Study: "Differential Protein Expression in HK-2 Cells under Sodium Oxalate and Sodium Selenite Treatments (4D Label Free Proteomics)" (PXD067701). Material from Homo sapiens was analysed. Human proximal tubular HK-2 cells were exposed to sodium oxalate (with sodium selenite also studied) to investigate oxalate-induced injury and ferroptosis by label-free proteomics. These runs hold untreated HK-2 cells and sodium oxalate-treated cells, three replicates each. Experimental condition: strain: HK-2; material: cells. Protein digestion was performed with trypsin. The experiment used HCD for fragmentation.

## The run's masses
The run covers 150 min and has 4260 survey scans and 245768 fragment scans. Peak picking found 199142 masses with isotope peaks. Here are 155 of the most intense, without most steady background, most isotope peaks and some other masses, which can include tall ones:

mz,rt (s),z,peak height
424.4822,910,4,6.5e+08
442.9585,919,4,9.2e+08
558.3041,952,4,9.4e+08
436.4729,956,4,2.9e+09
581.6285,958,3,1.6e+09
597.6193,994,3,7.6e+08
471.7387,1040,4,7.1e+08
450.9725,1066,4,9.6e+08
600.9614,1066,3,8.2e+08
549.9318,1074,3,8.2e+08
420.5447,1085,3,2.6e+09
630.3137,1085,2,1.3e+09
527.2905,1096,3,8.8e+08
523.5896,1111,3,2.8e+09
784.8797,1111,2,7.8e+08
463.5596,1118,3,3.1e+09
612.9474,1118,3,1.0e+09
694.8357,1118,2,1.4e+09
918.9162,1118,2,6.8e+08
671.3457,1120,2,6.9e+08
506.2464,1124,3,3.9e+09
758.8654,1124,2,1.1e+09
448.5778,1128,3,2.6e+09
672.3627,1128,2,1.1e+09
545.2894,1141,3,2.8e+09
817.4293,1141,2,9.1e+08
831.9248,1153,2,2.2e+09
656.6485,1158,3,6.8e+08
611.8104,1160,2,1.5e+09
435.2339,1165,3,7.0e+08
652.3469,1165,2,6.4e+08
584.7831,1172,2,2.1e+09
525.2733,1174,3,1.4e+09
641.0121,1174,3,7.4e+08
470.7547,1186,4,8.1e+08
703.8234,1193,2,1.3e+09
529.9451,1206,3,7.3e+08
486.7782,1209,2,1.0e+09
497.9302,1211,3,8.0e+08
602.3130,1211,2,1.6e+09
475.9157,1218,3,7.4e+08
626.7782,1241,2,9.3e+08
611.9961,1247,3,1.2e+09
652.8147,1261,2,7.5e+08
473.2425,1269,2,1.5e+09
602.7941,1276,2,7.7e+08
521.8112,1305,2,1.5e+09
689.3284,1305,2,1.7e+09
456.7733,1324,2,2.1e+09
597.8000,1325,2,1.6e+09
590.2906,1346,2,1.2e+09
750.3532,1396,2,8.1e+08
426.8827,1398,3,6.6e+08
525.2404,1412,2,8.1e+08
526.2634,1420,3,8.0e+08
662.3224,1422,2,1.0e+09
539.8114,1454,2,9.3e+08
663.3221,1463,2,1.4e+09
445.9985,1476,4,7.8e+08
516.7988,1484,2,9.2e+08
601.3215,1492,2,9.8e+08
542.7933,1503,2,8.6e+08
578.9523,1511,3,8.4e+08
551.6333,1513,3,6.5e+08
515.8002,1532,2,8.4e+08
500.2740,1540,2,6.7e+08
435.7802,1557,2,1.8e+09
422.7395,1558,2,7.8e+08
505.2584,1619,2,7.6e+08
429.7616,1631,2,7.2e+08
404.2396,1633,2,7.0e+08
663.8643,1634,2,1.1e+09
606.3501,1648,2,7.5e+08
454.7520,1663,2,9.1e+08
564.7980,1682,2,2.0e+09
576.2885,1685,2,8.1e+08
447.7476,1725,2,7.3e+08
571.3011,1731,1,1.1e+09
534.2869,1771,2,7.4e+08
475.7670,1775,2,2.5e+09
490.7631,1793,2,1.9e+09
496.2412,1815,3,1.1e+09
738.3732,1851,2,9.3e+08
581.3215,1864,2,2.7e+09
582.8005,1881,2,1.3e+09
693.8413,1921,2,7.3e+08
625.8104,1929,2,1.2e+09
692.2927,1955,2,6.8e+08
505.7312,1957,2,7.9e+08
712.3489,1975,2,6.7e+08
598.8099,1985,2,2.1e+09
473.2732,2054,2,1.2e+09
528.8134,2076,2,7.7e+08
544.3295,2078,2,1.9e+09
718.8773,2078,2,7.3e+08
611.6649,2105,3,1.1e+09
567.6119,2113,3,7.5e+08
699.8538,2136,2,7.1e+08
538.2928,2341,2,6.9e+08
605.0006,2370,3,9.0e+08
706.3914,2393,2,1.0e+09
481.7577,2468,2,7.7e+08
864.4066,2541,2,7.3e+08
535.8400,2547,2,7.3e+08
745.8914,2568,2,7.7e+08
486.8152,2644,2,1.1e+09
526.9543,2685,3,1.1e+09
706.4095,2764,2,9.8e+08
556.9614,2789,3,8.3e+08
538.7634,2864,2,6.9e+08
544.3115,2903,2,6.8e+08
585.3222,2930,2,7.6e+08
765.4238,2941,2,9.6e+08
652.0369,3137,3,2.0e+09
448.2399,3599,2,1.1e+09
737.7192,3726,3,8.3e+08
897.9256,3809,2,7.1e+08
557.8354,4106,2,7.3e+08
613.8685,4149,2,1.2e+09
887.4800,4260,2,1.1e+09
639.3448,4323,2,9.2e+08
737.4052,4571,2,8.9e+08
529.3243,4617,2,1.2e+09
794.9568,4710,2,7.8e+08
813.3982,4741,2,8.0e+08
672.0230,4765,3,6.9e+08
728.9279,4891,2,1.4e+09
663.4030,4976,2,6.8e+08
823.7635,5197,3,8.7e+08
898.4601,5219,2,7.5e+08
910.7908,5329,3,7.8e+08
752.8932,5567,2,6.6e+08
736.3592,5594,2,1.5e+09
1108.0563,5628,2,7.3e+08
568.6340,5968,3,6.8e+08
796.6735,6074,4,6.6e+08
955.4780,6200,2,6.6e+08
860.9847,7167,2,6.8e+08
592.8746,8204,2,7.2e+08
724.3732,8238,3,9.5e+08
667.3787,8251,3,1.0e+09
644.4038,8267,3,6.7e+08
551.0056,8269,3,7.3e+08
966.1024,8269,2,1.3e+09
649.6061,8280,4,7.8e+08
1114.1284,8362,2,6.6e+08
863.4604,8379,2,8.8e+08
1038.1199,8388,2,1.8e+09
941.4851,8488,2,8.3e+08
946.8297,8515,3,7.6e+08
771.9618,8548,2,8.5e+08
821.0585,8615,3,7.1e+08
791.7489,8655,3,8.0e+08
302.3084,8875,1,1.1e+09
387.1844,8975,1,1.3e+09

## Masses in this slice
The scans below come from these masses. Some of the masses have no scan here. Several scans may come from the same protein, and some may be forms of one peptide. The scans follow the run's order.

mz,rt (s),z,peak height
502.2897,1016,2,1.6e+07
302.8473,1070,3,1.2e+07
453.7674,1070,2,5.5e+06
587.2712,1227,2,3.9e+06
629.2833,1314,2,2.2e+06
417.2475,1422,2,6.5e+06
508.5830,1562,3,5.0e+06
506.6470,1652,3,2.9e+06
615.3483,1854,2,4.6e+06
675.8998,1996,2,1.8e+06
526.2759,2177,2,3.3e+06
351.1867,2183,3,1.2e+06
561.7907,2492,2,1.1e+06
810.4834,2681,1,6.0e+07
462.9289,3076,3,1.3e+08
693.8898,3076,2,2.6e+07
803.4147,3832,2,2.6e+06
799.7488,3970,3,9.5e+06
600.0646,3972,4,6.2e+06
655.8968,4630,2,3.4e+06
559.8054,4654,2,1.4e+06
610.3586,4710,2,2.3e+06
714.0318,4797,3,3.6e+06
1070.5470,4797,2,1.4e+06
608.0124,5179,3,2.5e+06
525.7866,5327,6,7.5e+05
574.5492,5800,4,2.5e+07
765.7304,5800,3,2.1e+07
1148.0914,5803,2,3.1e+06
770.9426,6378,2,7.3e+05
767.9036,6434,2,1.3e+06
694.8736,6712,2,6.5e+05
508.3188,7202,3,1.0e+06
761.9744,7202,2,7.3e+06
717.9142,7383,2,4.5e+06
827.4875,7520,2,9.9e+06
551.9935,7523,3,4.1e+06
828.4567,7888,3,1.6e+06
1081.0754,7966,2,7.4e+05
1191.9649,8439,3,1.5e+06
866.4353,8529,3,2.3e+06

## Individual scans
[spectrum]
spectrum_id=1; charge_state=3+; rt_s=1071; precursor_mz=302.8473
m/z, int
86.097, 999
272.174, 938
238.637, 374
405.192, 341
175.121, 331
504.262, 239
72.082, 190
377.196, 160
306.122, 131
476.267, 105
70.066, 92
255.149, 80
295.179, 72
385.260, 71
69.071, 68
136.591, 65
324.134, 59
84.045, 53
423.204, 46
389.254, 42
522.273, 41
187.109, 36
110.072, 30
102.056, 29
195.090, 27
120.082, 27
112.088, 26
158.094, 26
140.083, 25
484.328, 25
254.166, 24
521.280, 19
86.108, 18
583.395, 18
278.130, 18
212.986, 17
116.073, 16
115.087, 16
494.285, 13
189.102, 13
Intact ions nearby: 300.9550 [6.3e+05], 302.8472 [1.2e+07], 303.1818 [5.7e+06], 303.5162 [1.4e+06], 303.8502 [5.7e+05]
Rank 1: EGHVVIPR - 0.99
Identified fragments:
m/z 70.066: P immonium
m/z 72.082: V immonium
m/z 84.045: E-H2O immonium
m/z 86.097: L/I immonium
m/z 102.056: a1
m/z 110.072: H immonium
m/z 112.088: R-NH3 immonium
m/z 136.591: y2^2+
m/z 158.094: y1-NH3
m/z 175.121: y1
m/z 195.090: GH internal
m/z 254.166: y2-H2O
m/z 255.149: y2-NH3
m/z 272.174: y2
m/z 306.122: b3-H2O
m/z 324.134: b3
m/z 385.260: y3
m/z 405.192: b4-H2O
m/z 423.204: b4
m/z 484.328: y4
m/z 504.262: b5-H2O
m/z 522.273: b5
m/z 583.395: y5

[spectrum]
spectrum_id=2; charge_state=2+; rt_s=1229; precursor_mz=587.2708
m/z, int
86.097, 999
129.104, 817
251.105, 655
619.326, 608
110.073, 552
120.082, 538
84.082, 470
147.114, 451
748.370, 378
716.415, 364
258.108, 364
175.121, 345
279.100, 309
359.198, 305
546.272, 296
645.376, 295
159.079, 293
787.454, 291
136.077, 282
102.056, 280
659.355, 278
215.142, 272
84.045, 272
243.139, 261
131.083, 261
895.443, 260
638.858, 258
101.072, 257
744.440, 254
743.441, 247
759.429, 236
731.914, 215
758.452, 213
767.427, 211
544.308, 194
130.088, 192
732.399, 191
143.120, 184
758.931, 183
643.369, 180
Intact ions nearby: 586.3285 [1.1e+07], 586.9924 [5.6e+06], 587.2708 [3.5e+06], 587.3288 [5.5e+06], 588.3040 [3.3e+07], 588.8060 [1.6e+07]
Rank 1: DYFEGATSQR - 0.80; alternatively anything else - 0.20
Identified fragments:
m/z 84.045: E-H2O immonium
m/z 101.072: Q immonium
m/z 102.056: E immonium
m/z 120.082: F immonium
m/z 136.077: Y immonium
m/z 175.121: y1
m/z 251.105: a2
m/z 279.100: b2
m/z 619.326: y6
m/z 748.370: y7
m/z 895.443: y8

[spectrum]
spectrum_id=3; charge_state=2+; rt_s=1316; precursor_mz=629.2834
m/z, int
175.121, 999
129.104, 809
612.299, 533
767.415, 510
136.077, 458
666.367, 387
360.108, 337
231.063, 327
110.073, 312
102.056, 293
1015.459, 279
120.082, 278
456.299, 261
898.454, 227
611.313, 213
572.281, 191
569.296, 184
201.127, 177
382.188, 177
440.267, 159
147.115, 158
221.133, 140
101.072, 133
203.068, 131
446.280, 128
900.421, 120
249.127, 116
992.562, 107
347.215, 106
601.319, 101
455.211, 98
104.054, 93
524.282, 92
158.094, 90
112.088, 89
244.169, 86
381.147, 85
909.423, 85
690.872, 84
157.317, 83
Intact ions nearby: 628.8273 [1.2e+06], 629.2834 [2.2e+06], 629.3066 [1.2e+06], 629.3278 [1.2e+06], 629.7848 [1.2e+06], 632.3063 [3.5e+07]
Rank 1: DDEMTGYVATR - 0.99
Identified fragments:
m/z 102.056: E immonium
m/z 104.054: M immonium
m/z 112.088: R-NH3 immonium
m/z 136.077: Y immonium
m/z 158.094: y1-NH3
m/z 175.121: y1
m/z 203.068: a2
m/z 231.063: b2
m/z 347.215: y3
m/z 360.108: b3
m/z 446.280: y4
m/z 666.367: y6
m/z 767.415: y7
m/z 898.454: y8

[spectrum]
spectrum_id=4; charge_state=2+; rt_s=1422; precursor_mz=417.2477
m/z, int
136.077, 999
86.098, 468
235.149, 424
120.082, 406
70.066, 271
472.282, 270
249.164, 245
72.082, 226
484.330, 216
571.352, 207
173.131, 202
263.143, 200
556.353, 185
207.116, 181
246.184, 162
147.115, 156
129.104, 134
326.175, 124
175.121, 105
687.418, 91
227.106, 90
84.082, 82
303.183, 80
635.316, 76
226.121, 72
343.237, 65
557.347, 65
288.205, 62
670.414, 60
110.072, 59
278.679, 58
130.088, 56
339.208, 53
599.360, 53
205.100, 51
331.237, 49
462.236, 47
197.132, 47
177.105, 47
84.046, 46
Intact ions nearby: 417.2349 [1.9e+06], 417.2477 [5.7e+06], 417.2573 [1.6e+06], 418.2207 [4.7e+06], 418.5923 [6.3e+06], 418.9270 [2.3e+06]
Rank 1: YVVPEVK - 0.98
Identified fragments:
m/z 70.066: P immonium
m/z 72.082: V immonium
m/z 84.046: E-H2O immonium
m/z 84.082: K-NH3 immonium
m/z 129.104: y1-H2O
m/z 130.088: y1-NH3
m/z 136.077: Y immonium
m/z 147.115: y1
m/z 197.132: VP internal
m/z 227.106: PE internal
m/z 235.149: a2
m/z 246.184: y2
m/z 263.143: b2
m/z 326.175: VPE internal
m/z 472.282: y4
m/z 571.352: y5

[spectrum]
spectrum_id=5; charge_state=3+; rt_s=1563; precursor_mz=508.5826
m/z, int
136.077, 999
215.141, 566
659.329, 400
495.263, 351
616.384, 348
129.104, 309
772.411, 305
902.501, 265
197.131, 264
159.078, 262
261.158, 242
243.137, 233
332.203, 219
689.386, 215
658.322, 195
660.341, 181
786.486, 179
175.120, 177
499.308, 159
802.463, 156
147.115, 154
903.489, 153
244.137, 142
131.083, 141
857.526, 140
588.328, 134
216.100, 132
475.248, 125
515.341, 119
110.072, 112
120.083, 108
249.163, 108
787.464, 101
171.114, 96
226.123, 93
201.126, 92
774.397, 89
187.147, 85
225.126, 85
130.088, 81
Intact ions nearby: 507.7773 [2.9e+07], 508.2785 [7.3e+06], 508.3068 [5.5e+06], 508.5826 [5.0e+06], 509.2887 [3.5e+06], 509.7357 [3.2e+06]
Rank 1: EGYAEGDLTLYHR - 0.80; alternatively anything else - 0.20
Identified fragments:
m/z 110.072: H immonium
m/z 136.077: Y immonium
m/z 159.078: a2
m/z 175.120: y1
m/z 475.248: y3
m/z 588.328: y4
m/z 660.341: y11-H2O^2+
m/z 689.386: y5
m/z 802.463: y6

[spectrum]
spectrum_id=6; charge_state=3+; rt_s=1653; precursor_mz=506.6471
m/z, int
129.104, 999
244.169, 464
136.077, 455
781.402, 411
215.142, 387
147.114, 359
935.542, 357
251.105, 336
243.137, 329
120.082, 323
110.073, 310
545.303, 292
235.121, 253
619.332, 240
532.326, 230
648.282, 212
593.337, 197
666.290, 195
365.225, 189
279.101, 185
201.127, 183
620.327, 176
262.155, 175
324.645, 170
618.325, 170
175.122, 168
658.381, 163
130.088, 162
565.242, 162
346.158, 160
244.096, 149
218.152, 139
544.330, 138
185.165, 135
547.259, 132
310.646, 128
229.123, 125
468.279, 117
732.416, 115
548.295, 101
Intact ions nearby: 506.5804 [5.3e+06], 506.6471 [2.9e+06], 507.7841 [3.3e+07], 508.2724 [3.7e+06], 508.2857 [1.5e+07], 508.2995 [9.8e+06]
Rank 1: LEVIKPAHILQEK - 0.50; alternatively anything else - 0.50
Identified fragments:
m/z 110.073: H immonium
m/z 129.104: y1-H2O
m/z 130.088: y1-NH3
m/z 147.114: y1
m/z 215.142: a2
m/z 243.137: b2
m/z 532.326: y9^2+
m/z 935.542: y8

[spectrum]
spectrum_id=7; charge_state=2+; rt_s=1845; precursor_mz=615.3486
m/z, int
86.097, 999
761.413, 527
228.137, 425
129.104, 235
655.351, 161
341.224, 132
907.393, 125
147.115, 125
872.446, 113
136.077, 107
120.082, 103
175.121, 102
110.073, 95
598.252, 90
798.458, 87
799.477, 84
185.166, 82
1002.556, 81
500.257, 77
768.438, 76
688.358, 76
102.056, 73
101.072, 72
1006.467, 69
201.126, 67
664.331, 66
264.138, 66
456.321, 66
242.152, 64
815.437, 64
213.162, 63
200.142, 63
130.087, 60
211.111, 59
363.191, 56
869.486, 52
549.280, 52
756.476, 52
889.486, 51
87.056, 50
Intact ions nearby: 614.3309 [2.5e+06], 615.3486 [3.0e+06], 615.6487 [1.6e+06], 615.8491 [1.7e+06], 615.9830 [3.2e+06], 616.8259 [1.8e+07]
Rank 1: INLQPSTLTDK - 0.99
Identified fragments:
m/z 86.097: L/I immonium
m/z 87.056: N immonium
m/z 101.072: Q immonium
m/z 129.104: y1-H2O
m/z 130.087: y1-NH3
m/z 147.115: y1
m/z 200.142: a2
m/z 211.111: b2-NH3
m/z 228.137: b2
m/z 242.152: LQ internal
m/z 341.224: b3
m/z 363.191: y3
m/z 761.413: y7
m/z 872.446: y8-NH3
m/z 889.486: y8
m/z 1002.556: y9

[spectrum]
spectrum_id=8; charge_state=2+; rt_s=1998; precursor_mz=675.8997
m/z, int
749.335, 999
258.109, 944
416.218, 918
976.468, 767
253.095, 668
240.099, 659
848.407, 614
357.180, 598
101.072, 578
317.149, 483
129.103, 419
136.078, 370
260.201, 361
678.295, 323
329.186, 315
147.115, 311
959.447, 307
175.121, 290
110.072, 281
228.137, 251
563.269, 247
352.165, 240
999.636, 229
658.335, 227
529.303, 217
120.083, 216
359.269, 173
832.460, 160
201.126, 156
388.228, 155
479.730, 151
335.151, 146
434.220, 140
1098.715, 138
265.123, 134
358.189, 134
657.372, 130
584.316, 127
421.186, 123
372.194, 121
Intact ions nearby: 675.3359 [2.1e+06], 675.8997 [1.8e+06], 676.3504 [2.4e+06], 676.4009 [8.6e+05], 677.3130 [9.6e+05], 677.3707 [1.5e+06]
Rank 1: none found

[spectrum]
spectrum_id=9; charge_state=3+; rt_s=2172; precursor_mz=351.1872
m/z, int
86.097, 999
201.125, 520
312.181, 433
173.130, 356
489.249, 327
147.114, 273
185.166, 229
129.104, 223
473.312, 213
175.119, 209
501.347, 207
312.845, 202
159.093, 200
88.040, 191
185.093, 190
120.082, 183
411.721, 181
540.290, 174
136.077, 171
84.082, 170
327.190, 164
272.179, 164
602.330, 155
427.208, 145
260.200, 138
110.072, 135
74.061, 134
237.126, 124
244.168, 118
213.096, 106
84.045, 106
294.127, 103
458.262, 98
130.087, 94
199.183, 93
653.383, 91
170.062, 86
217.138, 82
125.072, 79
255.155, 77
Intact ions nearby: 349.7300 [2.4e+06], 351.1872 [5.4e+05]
Rank 1: DPWLLDHR - 0.99
Identified fragments:
m/z 86.097: L/I immonium
m/z 88.040: a1
m/z 110.072: H immonium
m/z 159.093: W immonium
m/z 175.119: y1
m/z 185.093: a2
m/z 312.181: y2
m/z 327.190: y5^2+
m/z 411.721: y6-NH3^2+
m/z 427.208: y3
m/z 540.290: y4
m/z 653.383: y5

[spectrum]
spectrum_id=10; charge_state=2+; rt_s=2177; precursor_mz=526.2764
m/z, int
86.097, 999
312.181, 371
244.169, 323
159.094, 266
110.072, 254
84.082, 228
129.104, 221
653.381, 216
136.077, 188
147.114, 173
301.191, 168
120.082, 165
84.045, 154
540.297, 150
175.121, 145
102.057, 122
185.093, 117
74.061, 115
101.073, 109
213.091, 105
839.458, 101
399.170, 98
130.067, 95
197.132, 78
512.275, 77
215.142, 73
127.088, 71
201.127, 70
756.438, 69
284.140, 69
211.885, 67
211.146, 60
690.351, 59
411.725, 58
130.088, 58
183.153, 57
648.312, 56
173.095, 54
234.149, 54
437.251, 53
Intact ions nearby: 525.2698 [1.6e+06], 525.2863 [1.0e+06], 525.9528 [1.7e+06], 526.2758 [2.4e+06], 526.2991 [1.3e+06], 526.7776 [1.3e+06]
The same neutral mass as scan 9, at another charge and at about the same time. The peaks in common include scan 9's y1, y2, y4 and y5.
Rank 1: DPWLLDHR - 0.98
Identified fragments:
m/z 86.097: L/I immonium
m/z 110.072: H immonium
m/z 159.094: W immonium
m/z 175.121: y1
m/z 185.093: a2
m/z 213.091: b2
m/z 312.181: y2
m/z 399.170: b3
m/z 411.725: y6-NH3^2+
m/z 540.297: y4
m/z 653.381: y5
m/z 839.458: y6

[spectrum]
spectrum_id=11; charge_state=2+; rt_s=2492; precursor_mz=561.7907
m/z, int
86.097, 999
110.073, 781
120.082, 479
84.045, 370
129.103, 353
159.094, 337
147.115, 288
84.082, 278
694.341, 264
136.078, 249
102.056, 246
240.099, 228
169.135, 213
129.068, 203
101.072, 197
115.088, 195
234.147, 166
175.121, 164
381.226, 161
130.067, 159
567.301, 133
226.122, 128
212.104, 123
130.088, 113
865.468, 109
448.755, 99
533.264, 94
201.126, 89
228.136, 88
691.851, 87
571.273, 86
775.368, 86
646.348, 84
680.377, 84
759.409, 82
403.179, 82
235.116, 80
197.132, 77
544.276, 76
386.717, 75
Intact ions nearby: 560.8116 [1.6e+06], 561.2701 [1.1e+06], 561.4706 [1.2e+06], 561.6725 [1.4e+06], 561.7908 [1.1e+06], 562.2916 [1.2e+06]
Rank 1: EQANLWFSK - 0.99
Identified fragments:
m/z 84.045: E-H2O immonium
m/z 84.082: K-NH3 immonium
m/z 86.097: L/I immonium
m/z 101.072: Q immonium
m/z 102.056: a1
m/z 120.082: F immonium
m/z 129.103: y1-H2O
m/z 130.088: y1-NH3
m/z 147.115: y1
m/z 159.094: W immonium
m/z 234.147: y2
m/z 240.099: b2-H2O
m/z 567.301: y4
m/z 865.468: y7

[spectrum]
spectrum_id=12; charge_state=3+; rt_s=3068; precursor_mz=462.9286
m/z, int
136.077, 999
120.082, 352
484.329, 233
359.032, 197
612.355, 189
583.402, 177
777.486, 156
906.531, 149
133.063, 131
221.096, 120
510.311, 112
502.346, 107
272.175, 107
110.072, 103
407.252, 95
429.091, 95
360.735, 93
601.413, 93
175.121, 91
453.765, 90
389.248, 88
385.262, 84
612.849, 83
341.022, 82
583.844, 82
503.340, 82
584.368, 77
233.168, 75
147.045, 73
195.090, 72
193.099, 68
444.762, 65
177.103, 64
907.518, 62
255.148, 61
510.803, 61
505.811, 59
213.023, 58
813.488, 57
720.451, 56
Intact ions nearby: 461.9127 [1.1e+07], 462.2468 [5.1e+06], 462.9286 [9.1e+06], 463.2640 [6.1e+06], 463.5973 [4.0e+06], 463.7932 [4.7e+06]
Against scan 1, the neutral mass is about 480.24 Da heavier. Shared peaks include that scan's y1, y2, y3, y4 and y5.
Rank 1: YGFIEGHVVIPR - 0.99
Identified fragments:
m/z 110.072: H immonium
m/z 120.082: F immonium
m/z 136.077: Y immonium
m/z 175.121: y1
m/z 193.099: a2
m/z 195.090: GH internal
m/z 221.096: b2
m/z 255.148: y2-NH3
m/z 272.175: y2
m/z 360.735: y6^2+
m/z 385.262: y3
m/z 389.248: y7^2+
m/z 444.762: y8-H2O^2+
m/z 453.765: y8^2+
m/z 484.329: y4
m/z 510.311: y9^2+
m/z 583.402: y5
m/z 583.844: y10^2+
m/z 612.355: y11^2+
m/z 720.451: y6
m/z 777.486: y7
m/z 906.531: y8

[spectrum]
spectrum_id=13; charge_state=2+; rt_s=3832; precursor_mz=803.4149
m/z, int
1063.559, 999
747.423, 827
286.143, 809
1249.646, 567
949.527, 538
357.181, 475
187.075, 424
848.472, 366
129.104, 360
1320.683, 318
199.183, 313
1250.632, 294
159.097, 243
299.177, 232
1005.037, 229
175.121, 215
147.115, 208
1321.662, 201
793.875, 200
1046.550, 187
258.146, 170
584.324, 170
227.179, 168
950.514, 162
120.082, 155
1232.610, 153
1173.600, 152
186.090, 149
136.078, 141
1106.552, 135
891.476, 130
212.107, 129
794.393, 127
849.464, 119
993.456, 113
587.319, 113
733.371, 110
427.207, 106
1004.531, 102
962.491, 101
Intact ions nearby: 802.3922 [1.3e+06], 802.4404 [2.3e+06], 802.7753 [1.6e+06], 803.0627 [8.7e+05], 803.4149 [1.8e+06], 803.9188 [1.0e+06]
Rank 1: DAVAWNTTPYQLAR - 0.99
Identified fragments:
m/z 136.078: Y immonium
m/z 175.121: y1
m/z 187.075: b2
m/z 258.146: a3
m/z 286.143: b3
m/z 357.181: b4
m/z 747.423: y6
m/z 848.472: y7
m/z 949.527: y8
m/z 1063.559: y9
m/z 1232.610: y10-NH3
m/z 1249.646: y10
m/z 1320.683: y11

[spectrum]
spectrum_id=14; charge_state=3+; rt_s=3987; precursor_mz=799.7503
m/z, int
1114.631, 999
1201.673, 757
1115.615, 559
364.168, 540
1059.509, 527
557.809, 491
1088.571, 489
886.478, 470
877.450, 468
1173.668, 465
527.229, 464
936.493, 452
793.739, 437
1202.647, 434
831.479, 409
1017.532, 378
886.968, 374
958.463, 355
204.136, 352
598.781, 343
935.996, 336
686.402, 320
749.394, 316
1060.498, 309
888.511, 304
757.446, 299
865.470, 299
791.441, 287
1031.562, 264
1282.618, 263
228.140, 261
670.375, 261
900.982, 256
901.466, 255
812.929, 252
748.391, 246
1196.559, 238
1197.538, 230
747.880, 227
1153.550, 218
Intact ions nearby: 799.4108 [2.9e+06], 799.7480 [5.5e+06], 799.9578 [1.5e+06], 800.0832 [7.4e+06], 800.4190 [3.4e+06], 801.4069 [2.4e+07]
Rank 1: RTELFIAAEGIHTGQFVYC[Carbamidomethyl]GK - 0.99
Identified fragments:
m/z 204.136: y2
m/z 364.168: y3
m/z 527.229: y4
m/z 598.781: y10^2+
m/z 793.739: precursor-H2O^3+
m/z 812.929: b15^2+
m/z 831.479: b7
m/z 877.450: b16-H2O^2+
m/z 886.478: b16^2+
m/z 935.996: b17^2+
m/z 936.493: b17^2+ 13C
m/z 958.463: y8
m/z 1017.532: b18^2+
m/z 1031.562: b9
m/z 1059.509: y9
m/z 1088.571: b10
m/z 1173.668: a11
m/z 1196.559: y10
m/z 1201.673: b11

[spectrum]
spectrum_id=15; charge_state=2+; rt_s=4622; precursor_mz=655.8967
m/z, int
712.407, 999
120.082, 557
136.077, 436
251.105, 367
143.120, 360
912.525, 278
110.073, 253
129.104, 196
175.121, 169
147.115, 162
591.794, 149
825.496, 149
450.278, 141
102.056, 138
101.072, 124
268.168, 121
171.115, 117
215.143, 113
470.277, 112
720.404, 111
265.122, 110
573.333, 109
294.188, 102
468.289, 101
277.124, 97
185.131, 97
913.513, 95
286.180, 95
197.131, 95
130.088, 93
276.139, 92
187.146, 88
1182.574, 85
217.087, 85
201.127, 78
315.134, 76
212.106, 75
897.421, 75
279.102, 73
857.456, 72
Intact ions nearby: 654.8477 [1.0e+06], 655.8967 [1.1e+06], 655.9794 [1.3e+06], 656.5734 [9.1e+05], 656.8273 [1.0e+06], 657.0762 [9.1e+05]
Rank 1: LATLSIPITPER - 0.99
Identified fragments:
m/z 102.056: E immonium
m/z 175.121: y1
m/z 185.131: b2
m/z 268.168: b3-H2O
m/z 286.180: b3
m/z 468.289: b5-H2O
m/z 712.407: y6
m/z 825.496: y7
m/z 912.525: y8

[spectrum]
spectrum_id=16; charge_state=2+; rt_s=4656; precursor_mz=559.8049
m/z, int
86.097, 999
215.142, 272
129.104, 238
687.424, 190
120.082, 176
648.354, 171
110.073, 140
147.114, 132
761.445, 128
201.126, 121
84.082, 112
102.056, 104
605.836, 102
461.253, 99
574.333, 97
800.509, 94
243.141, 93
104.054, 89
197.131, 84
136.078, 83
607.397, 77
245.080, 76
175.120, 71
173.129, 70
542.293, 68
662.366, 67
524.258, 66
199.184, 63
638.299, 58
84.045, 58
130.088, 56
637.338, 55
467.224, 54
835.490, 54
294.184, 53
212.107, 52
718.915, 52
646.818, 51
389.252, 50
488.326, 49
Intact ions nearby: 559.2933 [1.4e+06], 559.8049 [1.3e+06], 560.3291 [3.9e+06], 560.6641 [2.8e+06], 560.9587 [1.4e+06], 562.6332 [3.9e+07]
Rank 1: EDILC[Carbamidomethyl]VLTR - 0.95
Identified fragments:
m/z 84.045: E-H2O immonium
m/z 86.097: L/I immonium
m/z 102.056: a1
m/z 175.120: y1
m/z 245.080: b2
m/z 389.252: y3
m/z 488.326: y4
m/z 648.354: y5
m/z 761.445: y6

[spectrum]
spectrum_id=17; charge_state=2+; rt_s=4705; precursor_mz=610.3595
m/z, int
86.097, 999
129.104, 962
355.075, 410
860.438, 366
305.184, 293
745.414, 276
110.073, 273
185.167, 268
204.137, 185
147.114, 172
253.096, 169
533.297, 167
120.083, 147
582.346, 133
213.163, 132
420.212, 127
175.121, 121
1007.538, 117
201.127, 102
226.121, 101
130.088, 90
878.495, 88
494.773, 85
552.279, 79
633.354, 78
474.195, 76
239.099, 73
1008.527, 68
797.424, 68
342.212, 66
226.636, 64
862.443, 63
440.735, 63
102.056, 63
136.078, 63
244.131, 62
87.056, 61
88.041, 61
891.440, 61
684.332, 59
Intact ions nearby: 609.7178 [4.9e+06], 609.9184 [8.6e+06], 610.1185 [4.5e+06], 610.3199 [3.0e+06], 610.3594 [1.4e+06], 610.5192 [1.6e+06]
Rank 1: VLELQYVLDK - 0.55; alternatively anything else - 0.45
Identified fragments:
m/z 86.097: L/I immonium
m/z 88.041: D immonium
m/z 102.056: E immonium
m/z 129.104: y1-H2O
m/z 130.088: y1-NH3
m/z 136.078: Y immonium
m/z 147.114: y1
m/z 185.167: a2
m/z 213.163: b2
m/z 244.131: y2-H2O
m/z 878.495: y7
m/z 1007.538: y8

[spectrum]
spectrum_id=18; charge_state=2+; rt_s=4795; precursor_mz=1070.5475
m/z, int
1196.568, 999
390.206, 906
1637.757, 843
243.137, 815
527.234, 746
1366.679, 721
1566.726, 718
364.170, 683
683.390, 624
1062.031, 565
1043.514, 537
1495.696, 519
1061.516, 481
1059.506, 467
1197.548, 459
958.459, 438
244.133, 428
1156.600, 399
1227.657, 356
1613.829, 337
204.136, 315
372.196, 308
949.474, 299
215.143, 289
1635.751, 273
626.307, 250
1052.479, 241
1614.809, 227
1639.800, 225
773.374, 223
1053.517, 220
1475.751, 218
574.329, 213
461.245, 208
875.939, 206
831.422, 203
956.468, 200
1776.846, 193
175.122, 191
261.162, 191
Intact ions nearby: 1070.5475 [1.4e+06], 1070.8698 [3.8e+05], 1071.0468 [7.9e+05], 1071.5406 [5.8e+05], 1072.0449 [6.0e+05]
Against scan 14, the neutral mass is about 257.15 Da lighter. Shared peaks include that scan's y2, y3, y4, y8, y9 and y10. Shifted by that mass: scan 14's b7 to 574.329 (b5 here), b10 to 831.422 (b8 here).
Rank 1: ELFIAAEGIHTGQFVYC[Carbamidomethyl]GK - 0.99
Identified fragments:
m/z 204.136: y2
m/z 215.143: a2
m/z 243.137: b2
m/z 261.162: LF internal
m/z 364.170: y3
m/z 372.196: b3-H2O
m/z 390.206: b3
m/z 527.234: y4
m/z 574.329: b5
m/z 626.307: y5
m/z 773.374: y6
m/z 831.422: b8
m/z 875.939: y16^2+
m/z 949.474: y17^2+
m/z 958.459: y8
m/z 1059.506: y9
m/z 1061.516: precursor-H2O^2+
m/z 1062.031: precursor-NH3^2+
m/z 1196.568: y10
m/z 1366.679: y12
m/z 1495.696: y13
m/z 1566.726: y14
m/z 1613.829: b15
m/z 1637.757: y15

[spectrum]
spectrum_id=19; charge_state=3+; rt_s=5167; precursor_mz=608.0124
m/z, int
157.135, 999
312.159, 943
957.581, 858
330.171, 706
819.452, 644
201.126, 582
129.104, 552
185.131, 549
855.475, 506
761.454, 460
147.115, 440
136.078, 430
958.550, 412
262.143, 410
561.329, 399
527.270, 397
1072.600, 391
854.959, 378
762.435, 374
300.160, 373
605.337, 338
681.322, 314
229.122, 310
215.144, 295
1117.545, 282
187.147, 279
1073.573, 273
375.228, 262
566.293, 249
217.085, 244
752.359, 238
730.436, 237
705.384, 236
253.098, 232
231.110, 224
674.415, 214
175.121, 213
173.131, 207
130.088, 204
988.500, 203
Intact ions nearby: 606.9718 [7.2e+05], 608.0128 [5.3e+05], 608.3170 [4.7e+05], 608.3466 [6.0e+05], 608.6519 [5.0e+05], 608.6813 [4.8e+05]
Rank 1: LADISLHDPVSISVLDK - 0.99
Identified fragments:
m/z 129.104: y1-H2O
m/z 130.088: y1-NH3
m/z 147.115: y1
m/z 157.135: a2
m/z 173.131: IS-CO internal
m/z 185.131: b2
m/z 201.126: IS internal
m/z 229.122: DI internal
m/z 253.098: HD internal
m/z 262.143: y2
m/z 300.160: b3
m/z 312.159: DPV internal
m/z 375.228: y3
m/z 561.329: y5
m/z 605.337: y11^2+
m/z 674.415: y6
m/z 705.384: y13^2+
m/z 761.454: y7
m/z 819.452: y15^2+
m/z 854.959: y16^2+
m/z 957.581: y9
m/z 1072.600: y10

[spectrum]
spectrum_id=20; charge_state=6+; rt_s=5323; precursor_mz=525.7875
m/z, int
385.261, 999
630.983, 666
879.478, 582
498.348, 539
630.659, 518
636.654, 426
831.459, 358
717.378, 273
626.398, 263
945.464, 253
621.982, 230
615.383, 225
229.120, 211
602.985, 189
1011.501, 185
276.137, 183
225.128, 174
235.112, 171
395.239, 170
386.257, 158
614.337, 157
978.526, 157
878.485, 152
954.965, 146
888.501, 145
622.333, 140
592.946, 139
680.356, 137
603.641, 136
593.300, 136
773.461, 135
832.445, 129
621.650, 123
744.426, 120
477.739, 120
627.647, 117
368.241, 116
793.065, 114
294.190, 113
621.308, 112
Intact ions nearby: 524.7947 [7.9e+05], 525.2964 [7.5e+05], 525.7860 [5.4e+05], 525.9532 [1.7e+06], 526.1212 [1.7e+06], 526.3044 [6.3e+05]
Rank 1: IDVHLHDALGRPHQC[Carbamidomethyl]GTIQLDFQLPLR - 0.90
Identified fragments:
m/z 229.120: b2
m/z 385.261: y3
m/z 498.348: y4
m/z 614.337: b11^2+
m/z 626.398: y5
m/z 636.654: b17^3+
m/z 773.461: y6
m/z 793.065: b21^3+
m/z 888.501: y7
m/z 945.464: b17-H2O^2+

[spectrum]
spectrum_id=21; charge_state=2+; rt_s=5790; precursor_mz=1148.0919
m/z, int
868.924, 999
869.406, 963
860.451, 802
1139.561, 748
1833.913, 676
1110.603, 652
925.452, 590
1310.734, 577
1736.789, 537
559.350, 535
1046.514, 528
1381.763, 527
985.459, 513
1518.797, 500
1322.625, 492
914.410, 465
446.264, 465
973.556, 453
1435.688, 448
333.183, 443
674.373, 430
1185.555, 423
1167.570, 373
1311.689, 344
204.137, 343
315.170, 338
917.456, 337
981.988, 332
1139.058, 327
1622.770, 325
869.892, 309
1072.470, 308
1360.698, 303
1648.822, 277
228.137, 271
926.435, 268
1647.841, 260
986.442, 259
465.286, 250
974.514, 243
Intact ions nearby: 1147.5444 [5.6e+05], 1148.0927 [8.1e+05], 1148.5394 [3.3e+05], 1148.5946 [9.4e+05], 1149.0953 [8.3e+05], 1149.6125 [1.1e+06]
Rank 1: LNEQYEHASIHLWDLLEGK - 0.99
Identified fragments:
m/z 204.137: y2
m/z 228.137: b2
m/z 315.170: y3-H2O
m/z 333.183: y3
m/z 446.264: y4
m/z 559.350: y5
m/z 674.373: y6
m/z 860.451: y7
m/z 868.924: b14^2+
m/z 914.410: b7
m/z 925.452: b15^2+
m/z 973.556: y8
m/z 981.988: b16^2+
m/z 985.459: b8
m/z 1046.514: b17^2+
m/z 1072.470: b9
m/z 1110.603: y9
m/z 1139.058: precursor-H2O^2+
m/z 1139.561: precursor-NH3^2+
m/z 1167.570: b10-H2O
m/z 1185.555: b10
m/z 1310.734: y11
m/z 1322.625: b11
m/z 1381.763: y12
m/z 1435.688: b12
m/z 1518.797: y13
m/z 1647.841: y14
m/z 1736.789: b14

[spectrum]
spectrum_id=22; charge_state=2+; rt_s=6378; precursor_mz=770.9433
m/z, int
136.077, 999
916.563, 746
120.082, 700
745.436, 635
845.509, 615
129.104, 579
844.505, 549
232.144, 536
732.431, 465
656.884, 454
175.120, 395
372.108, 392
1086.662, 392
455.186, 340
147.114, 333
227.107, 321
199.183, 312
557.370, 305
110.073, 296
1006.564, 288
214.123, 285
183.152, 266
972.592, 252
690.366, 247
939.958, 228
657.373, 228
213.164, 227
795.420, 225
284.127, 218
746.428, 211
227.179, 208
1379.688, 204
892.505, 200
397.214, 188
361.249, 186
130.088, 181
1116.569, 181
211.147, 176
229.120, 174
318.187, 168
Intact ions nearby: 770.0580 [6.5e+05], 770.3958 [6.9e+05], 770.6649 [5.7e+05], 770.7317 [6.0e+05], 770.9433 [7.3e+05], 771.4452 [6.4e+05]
Rank 1: LDPEGLALGAVIASSK - 0.90
Identified fragments:
m/z 129.104: y1-H2O
m/z 130.088: y1-NH3
m/z 147.114: y1
m/z 229.120: b2
m/z 284.127: PEG internal
m/z 397.214: PEGL internal
m/z 656.884: y14^2+
m/z 732.431: y8
m/z 845.509: y9
m/z 1086.662: y12

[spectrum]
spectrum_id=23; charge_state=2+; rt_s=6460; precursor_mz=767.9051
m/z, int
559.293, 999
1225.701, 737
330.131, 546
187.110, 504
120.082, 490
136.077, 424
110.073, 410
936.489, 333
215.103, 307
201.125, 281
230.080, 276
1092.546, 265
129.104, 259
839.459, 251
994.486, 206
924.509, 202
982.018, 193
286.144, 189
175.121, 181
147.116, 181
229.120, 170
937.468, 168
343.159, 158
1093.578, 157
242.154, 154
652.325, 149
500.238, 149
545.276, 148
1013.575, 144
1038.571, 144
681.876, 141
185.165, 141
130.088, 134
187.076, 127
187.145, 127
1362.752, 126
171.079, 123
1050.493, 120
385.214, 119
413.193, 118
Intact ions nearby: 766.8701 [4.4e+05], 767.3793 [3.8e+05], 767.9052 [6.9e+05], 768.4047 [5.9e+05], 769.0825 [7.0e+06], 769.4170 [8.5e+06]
Rank 1: DVDLGVTYIPWEK - 0.85; alternatively anything else - 0.15
Identified fragments:
m/z 129.104: y1-H2O
m/z 130.088: y1-NH3
m/z 136.077: Y immonium
m/z 187.110: a2
m/z 215.103: b2
m/z 330.131: b3
m/z 500.238: b5
m/z 559.293: y4
m/z 936.489: y7

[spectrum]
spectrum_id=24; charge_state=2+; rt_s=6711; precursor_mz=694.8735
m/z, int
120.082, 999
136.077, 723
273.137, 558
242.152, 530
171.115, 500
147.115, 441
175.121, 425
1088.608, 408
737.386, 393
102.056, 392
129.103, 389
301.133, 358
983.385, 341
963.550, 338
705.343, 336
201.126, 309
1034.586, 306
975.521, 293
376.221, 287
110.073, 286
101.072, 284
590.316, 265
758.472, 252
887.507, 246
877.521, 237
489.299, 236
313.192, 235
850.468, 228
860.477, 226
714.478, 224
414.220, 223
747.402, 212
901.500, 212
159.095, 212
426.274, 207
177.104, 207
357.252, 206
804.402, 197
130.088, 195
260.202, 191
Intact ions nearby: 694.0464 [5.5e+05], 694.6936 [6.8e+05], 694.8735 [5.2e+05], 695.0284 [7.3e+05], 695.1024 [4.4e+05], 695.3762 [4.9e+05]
Rank 1: NWLEVEFNPLK - 0.99
Identified fragments:
m/z 102.056: E immonium
m/z 120.082: F immonium
m/z 129.103: y1-H2O
m/z 130.088: y1-NH3
m/z 147.115: y1
m/z 159.095: W immonium
m/z 260.202: y2
m/z 273.137: a2
m/z 301.133: b2
m/z 357.252: y3
m/z 414.220: b3
m/z 747.402: y6
m/z 975.521: y8
m/z 1088.608: y9

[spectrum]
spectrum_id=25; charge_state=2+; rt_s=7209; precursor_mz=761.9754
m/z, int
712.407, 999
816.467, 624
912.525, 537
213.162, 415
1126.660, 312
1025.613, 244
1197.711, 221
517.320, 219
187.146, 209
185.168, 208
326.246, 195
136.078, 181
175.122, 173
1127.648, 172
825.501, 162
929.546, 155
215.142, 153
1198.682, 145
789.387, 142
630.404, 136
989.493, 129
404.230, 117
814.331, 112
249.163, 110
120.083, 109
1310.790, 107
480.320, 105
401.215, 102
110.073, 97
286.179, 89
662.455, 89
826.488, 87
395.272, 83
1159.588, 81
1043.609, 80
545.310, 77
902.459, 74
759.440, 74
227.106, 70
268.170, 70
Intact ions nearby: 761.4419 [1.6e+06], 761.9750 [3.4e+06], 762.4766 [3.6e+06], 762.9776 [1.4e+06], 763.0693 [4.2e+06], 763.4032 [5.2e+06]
Relative to scan 15, this peptide measures about 212.16 Da heavier. Recurring here: scan 15's y1, y6 and y8.
Rank 1: VLLATLSIPITPER - 0.99
Identified fragments:
m/z 175.122: y1
m/z 185.168: a2
m/z 187.146: TL-CO internal
m/z 213.162: b2
m/z 215.142: TL internal
m/z 227.106: PE internal
m/z 268.170: LAT-H2O internal
m/z 286.179: LAT internal
m/z 326.246: b3
m/z 401.215: y3
m/z 480.320: b5-H2O
m/z 712.407: y6
m/z 912.525: y8
m/z 1025.613: y9
m/z 1126.660: y10
m/z 1310.790: y12

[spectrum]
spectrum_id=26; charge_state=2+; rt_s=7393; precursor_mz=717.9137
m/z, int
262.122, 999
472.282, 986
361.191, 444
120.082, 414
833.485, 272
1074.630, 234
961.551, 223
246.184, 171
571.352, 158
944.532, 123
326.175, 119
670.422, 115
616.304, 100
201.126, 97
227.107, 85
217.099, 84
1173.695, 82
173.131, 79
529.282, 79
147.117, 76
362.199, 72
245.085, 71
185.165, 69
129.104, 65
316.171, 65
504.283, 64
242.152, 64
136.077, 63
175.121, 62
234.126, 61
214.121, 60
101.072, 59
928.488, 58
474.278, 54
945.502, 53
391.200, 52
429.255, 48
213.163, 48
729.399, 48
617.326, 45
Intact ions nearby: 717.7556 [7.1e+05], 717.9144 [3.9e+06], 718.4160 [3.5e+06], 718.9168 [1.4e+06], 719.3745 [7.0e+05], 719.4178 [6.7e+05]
Relative to scan 4, this peptide measures about 601.33 Da heavier. Recurring here: that scan's y1, y2, y4 and y5.
Rank 1: FNVLQYVVPEVK - 0.99
Identified fragments:
m/z 101.072: Q immonium
m/z 120.082: F immonium
m/z 129.104: y1-H2O
m/z 136.077: Y immonium
m/z 147.117: y1
m/z 185.165: VL-CO internal
m/z 213.163: VL internal
m/z 214.121: NV internal
m/z 227.107: PE internal
m/z 234.126: a2
m/z 242.152: LQ internal
m/z 246.184: y2
m/z 262.122: b2
m/z 326.175: VPE internal
m/z 361.191: b3
m/z 391.200: QYV internal
m/z 472.282: y4
m/z 474.278: b4
m/z 571.352: y5
m/z 670.422: y6
m/z 833.485: y7
m/z 961.551: y8
m/z 1074.630: y9
m/z 1173.695: y10

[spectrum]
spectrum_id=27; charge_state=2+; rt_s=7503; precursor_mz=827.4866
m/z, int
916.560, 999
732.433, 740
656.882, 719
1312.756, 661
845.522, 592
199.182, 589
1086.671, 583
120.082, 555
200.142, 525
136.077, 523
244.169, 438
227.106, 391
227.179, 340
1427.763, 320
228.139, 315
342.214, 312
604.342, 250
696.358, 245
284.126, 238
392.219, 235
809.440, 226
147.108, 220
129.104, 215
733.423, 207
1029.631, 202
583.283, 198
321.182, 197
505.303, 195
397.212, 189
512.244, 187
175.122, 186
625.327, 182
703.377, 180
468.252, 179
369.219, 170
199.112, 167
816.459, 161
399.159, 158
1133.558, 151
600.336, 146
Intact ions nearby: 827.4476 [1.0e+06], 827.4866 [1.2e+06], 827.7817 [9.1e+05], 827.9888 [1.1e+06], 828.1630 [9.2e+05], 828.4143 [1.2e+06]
Relative to scan 22, this peptide measures about 113.09 Da heavier. Shared peaks include that scan's y8, y9, y12 and y14^2+.
Rank 1: ILDPEGLALGAVIASSK - 0.99
Identified fragments:
m/z 129.104: y1-H2O
m/z 199.112: PE-CO internal
m/z 199.182: a2
m/z 227.106: PE internal
m/z 227.179: b2
m/z 228.139: GAV internal
m/z 284.126: PEG internal
m/z 321.182: y3
m/z 392.219: y4
m/z 397.212: PEGL internal
m/z 468.252: PEGLA internal
m/z 505.303: y5
m/z 625.327: b6
m/z 656.882: y14^2+
m/z 732.433: y8
m/z 809.440: b8
m/z 845.522: y9
m/z 916.560: y10
m/z 1029.631: y11
m/z 1086.671: y12
m/z 1312.756: y14
m/z 1427.763: y15

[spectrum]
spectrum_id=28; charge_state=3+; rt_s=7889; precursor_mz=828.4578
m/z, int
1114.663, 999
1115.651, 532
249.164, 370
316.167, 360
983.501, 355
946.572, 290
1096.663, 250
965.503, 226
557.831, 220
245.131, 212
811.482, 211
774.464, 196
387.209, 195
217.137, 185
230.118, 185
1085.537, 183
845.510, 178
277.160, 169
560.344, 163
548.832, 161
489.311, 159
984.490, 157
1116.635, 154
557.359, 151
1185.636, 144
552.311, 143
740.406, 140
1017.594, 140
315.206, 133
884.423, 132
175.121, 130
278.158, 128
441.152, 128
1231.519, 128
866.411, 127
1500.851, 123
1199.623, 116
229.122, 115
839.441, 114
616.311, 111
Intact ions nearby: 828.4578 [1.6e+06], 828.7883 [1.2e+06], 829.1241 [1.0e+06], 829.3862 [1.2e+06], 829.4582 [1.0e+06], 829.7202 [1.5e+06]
Rank 1: TAGIYGASYVPFAAPATATIATLQK - 0.90
Identified fragments:
m/z 217.137: PF-CO internal
m/z 230.118: b3
m/z 245.131: PF internal
m/z 316.167: PFA internal
m/z 387.209: PFAA internal
m/z 489.311: y4
m/z 548.832: y11-H2O^2+
m/z 557.831: y11^2+
m/z 560.344: y5
m/z 616.311: b7-H2O
m/z 774.464: y7
m/z 845.510: y8
m/z 866.411: b9-H2O
m/z 884.423: b9
m/z 946.572: y9
m/z 983.501: b10
m/z 1017.594: y10
m/z 1096.663: y11-H2O
m/z 1114.663: y11
m/z 1500.851: y15

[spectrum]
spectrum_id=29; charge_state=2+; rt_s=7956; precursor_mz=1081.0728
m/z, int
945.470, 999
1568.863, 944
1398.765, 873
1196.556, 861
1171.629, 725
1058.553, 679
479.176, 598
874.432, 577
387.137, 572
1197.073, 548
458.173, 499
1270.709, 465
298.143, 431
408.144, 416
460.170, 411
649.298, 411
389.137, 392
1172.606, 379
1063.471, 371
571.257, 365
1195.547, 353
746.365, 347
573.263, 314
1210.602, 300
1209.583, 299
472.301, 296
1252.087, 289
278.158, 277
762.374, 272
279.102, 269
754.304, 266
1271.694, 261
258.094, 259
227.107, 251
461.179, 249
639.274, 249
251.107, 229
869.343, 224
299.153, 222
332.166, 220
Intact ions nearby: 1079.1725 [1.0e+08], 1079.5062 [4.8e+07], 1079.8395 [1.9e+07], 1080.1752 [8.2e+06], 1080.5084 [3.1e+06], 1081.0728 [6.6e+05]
Rank 1: DYEAIGIQVLLAQC[Carbamidomethyl]NPTVR as its M+1 isotope - 0.99
Identified fragments:
m/z 251.107: a2
m/z 279.102: b2
m/z 408.144: b3
m/z 461.179: b4-H2O
m/z 472.301: y4
m/z 479.176: b4
m/z 649.298: b6
m/z 746.365: y6
m/z 762.374: b7
m/z 874.432: y7
m/z 945.470: y8
m/z 1058.553: y9
m/z 1171.629: y10
m/z 1270.709: y11
m/z 1398.765: y12
m/z 1568.863: y14

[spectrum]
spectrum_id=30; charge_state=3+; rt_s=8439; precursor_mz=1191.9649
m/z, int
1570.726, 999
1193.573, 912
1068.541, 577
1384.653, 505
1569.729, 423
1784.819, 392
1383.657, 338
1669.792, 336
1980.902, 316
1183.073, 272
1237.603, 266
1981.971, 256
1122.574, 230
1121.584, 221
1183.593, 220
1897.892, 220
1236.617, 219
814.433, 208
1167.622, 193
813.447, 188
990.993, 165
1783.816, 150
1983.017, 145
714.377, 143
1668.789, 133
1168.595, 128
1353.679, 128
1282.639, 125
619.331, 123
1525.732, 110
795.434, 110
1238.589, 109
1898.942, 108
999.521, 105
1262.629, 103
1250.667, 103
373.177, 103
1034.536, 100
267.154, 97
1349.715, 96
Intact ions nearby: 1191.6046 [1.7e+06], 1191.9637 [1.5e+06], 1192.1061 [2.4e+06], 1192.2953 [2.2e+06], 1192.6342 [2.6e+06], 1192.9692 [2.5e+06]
Rank 1: FFTSGTVTVQVLEAIPTSGLTAADVPALVDTC[Carbamidomethyl]HR - 0.60; alternatively anything else - 0.40
Identified fragments:
m/z 267.154: a2
m/z 990.993: y19^2+
m/z 1068.541: b10
m/z 1167.622: b11
m/z 1282.639: y11
m/z 1353.679: y12
m/z 1525.732: y14

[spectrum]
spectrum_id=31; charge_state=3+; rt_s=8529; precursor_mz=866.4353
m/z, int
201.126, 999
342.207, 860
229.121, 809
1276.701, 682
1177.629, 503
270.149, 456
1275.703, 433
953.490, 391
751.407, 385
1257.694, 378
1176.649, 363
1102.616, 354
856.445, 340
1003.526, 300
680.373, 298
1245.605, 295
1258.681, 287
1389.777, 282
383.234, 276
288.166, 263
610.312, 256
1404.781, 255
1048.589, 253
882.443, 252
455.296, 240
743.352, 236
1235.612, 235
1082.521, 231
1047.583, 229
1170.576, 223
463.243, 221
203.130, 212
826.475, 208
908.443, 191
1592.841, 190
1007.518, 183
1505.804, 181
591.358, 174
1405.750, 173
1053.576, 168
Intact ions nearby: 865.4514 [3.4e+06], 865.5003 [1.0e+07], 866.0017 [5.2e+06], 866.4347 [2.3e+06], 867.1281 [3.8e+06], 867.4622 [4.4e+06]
Rank 1: KEEENLLFYSVYEAMAFAEVSK - 0.90
Identified fragments:
m/z 680.373: y6
m/z 743.352: b6
m/z 751.407: y7
m/z 856.445: b7
m/z 882.443: y8
m/z 953.490: y9
m/z 1003.526: b8
m/z 1082.521: y10
m/z 1170.576: y20^2+
m/z 1235.612: b10-H2O
m/z 1245.605: y11

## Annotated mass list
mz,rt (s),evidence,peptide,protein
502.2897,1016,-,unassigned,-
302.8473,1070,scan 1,EGHVVIPR,CD44
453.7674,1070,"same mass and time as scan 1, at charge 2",EGHVVIPR,CD44
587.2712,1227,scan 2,DYFEGATSQR (uncertain),"SCAF8, if the peptide is right"
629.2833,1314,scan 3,DDEMTGYVATR,MAPK14
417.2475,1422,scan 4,YVVPEVK,EIF3A
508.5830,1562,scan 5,EGYAEGDLTLYHR (uncertain),"FTSJ3, if the peptide is right"
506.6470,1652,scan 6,LEVIKPAHILQEK (uncertain),"EIF3A, if the peptide is right"
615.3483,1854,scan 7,INLQPSTLTDK,ATAD1
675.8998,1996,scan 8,unassigned,-
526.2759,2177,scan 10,DPWLLDHR,RNF149 (or a close relative)
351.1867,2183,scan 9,DPWLLDHR,RNF149 (or a close relative)
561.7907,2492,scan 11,EQANLWFSK,FTSJ3
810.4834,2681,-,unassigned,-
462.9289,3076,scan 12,YGFIEGHVVIPR,CD44
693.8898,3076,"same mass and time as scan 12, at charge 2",YGFIEGHVVIPR,CD44
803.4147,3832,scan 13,DAVAWNTTPYQLAR,TARS2
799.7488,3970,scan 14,RTELFIAAEGIHTGQFVYC[Carbamidomethyl]GK,RPL8
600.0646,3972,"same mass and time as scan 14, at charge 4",RTELFIAAEGIHTGQFVYC[Carbamidomethyl]GK,RPL8
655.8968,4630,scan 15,LATLSIPITPER,EIF3A
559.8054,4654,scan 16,EDILC[Carbamidomethyl]VLTR,DDX31
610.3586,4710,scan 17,VLELQYVLDK (uncertain),"CAPRIN1, if the peptide is right"
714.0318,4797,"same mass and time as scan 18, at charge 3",ELFIAAEGIHTGQFVYC[Carbamidomethyl]GK,RPL8
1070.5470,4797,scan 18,ELFIAAEGIHTGQFVYC[Carbamidomethyl]GK,RPL8
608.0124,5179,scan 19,LADISLHDPVSISVLDK,DDX31
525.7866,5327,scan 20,IDVHLHDALGRPHQC[Carbamidomethyl]GTIQLDFQLPLR,TARS2
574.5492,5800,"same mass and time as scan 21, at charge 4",LNEQYEHASIHLWDLLEGK,CAPRIN1
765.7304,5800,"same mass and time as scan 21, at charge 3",LNEQYEHASIHLWDLLEGK,CAPRIN1
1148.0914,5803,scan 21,LNEQYEHASIHLWDLLEGK,CAPRIN1
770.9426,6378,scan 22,LDPEGLALGAVIASSK,FTSJ3
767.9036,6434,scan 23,DVDLGVTYIPWEK,SCAF8
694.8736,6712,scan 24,NWLEVEFNPLK,EIF3A
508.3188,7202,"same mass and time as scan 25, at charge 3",VLLATLSIPITPER,EIF3A
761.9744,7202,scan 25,VLLATLSIPITPER,EIF3A
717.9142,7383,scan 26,FNVLQYVVPEVK,EIF3A
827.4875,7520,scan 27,ILDPEGLALGAVIASSK,FTSJ3
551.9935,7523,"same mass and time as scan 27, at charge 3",ILDPEGLALGAVIASSK,FTSJ3
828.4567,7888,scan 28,TAGIYGASYVPFAAPATATIATLQK,RBM47
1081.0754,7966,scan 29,DYEAIGIQVLLAQC[Carbamidomethyl]NPTVR as its M+1 isotope,SLC26A2
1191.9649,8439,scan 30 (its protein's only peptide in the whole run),FFTSGTVTVQVLEAIPTSGLTAADVPALVDTC[Carbamidomethyl]HR (uncertain),"AGPAT2, if the peptide is right (rests on one peptide)"
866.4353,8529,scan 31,KEEENLLFYSVYEAMAFAEVSK,SLC26A2

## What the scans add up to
- Scans 1 and 12: 2 peptides of CD44 antigen (CD44, P16070). These scans cover residues 79-90 of its 742 residues.
- Scans 4, 15, 24, 25 and 26: 5 peptides of Eukaryotic translation initiation factor 3 subunit A (EIF3A, Q14152). These scans cover residues 322-335, 377-388 and 392-402 of its 1382 residues. Scan 6 may belong here too.
- Scans 11, 22 and 27: 3 peptides of pre-rRNA 2'-O-ribose RNA methyltransferase FTSJ3 (FTSJ3, Q8IY81). These scans cover residues 524-532 and 662-678 of its 847 residues. Scan 5 may belong here too.
- Scans 13 and 20: 2 peptides of Threonine--tRNA ligase, mitochondrial (TARS2, Q9BW92). These scans cover residues 72-85 and 540-566 of its 718 residues.
- Scans 14 and 18: 2 peptides of Large ribosomal subunit protein uL2 (RPL8, P62917). These scans cover residues 72-92 of its 257 residues.
- Scans 16 and 19: 2 peptides of ATP-dependent DNA helicase DDX31 (DDX31, Q9H8H2). These scans cover residues 432-448 and 656-664 of its 851 residues.
- Scans 29 and 31: 2 peptides of Sulfate transporter (SLC26A2, P50443). These scans cover residues 673-691 and 702-723 of its 739 residues.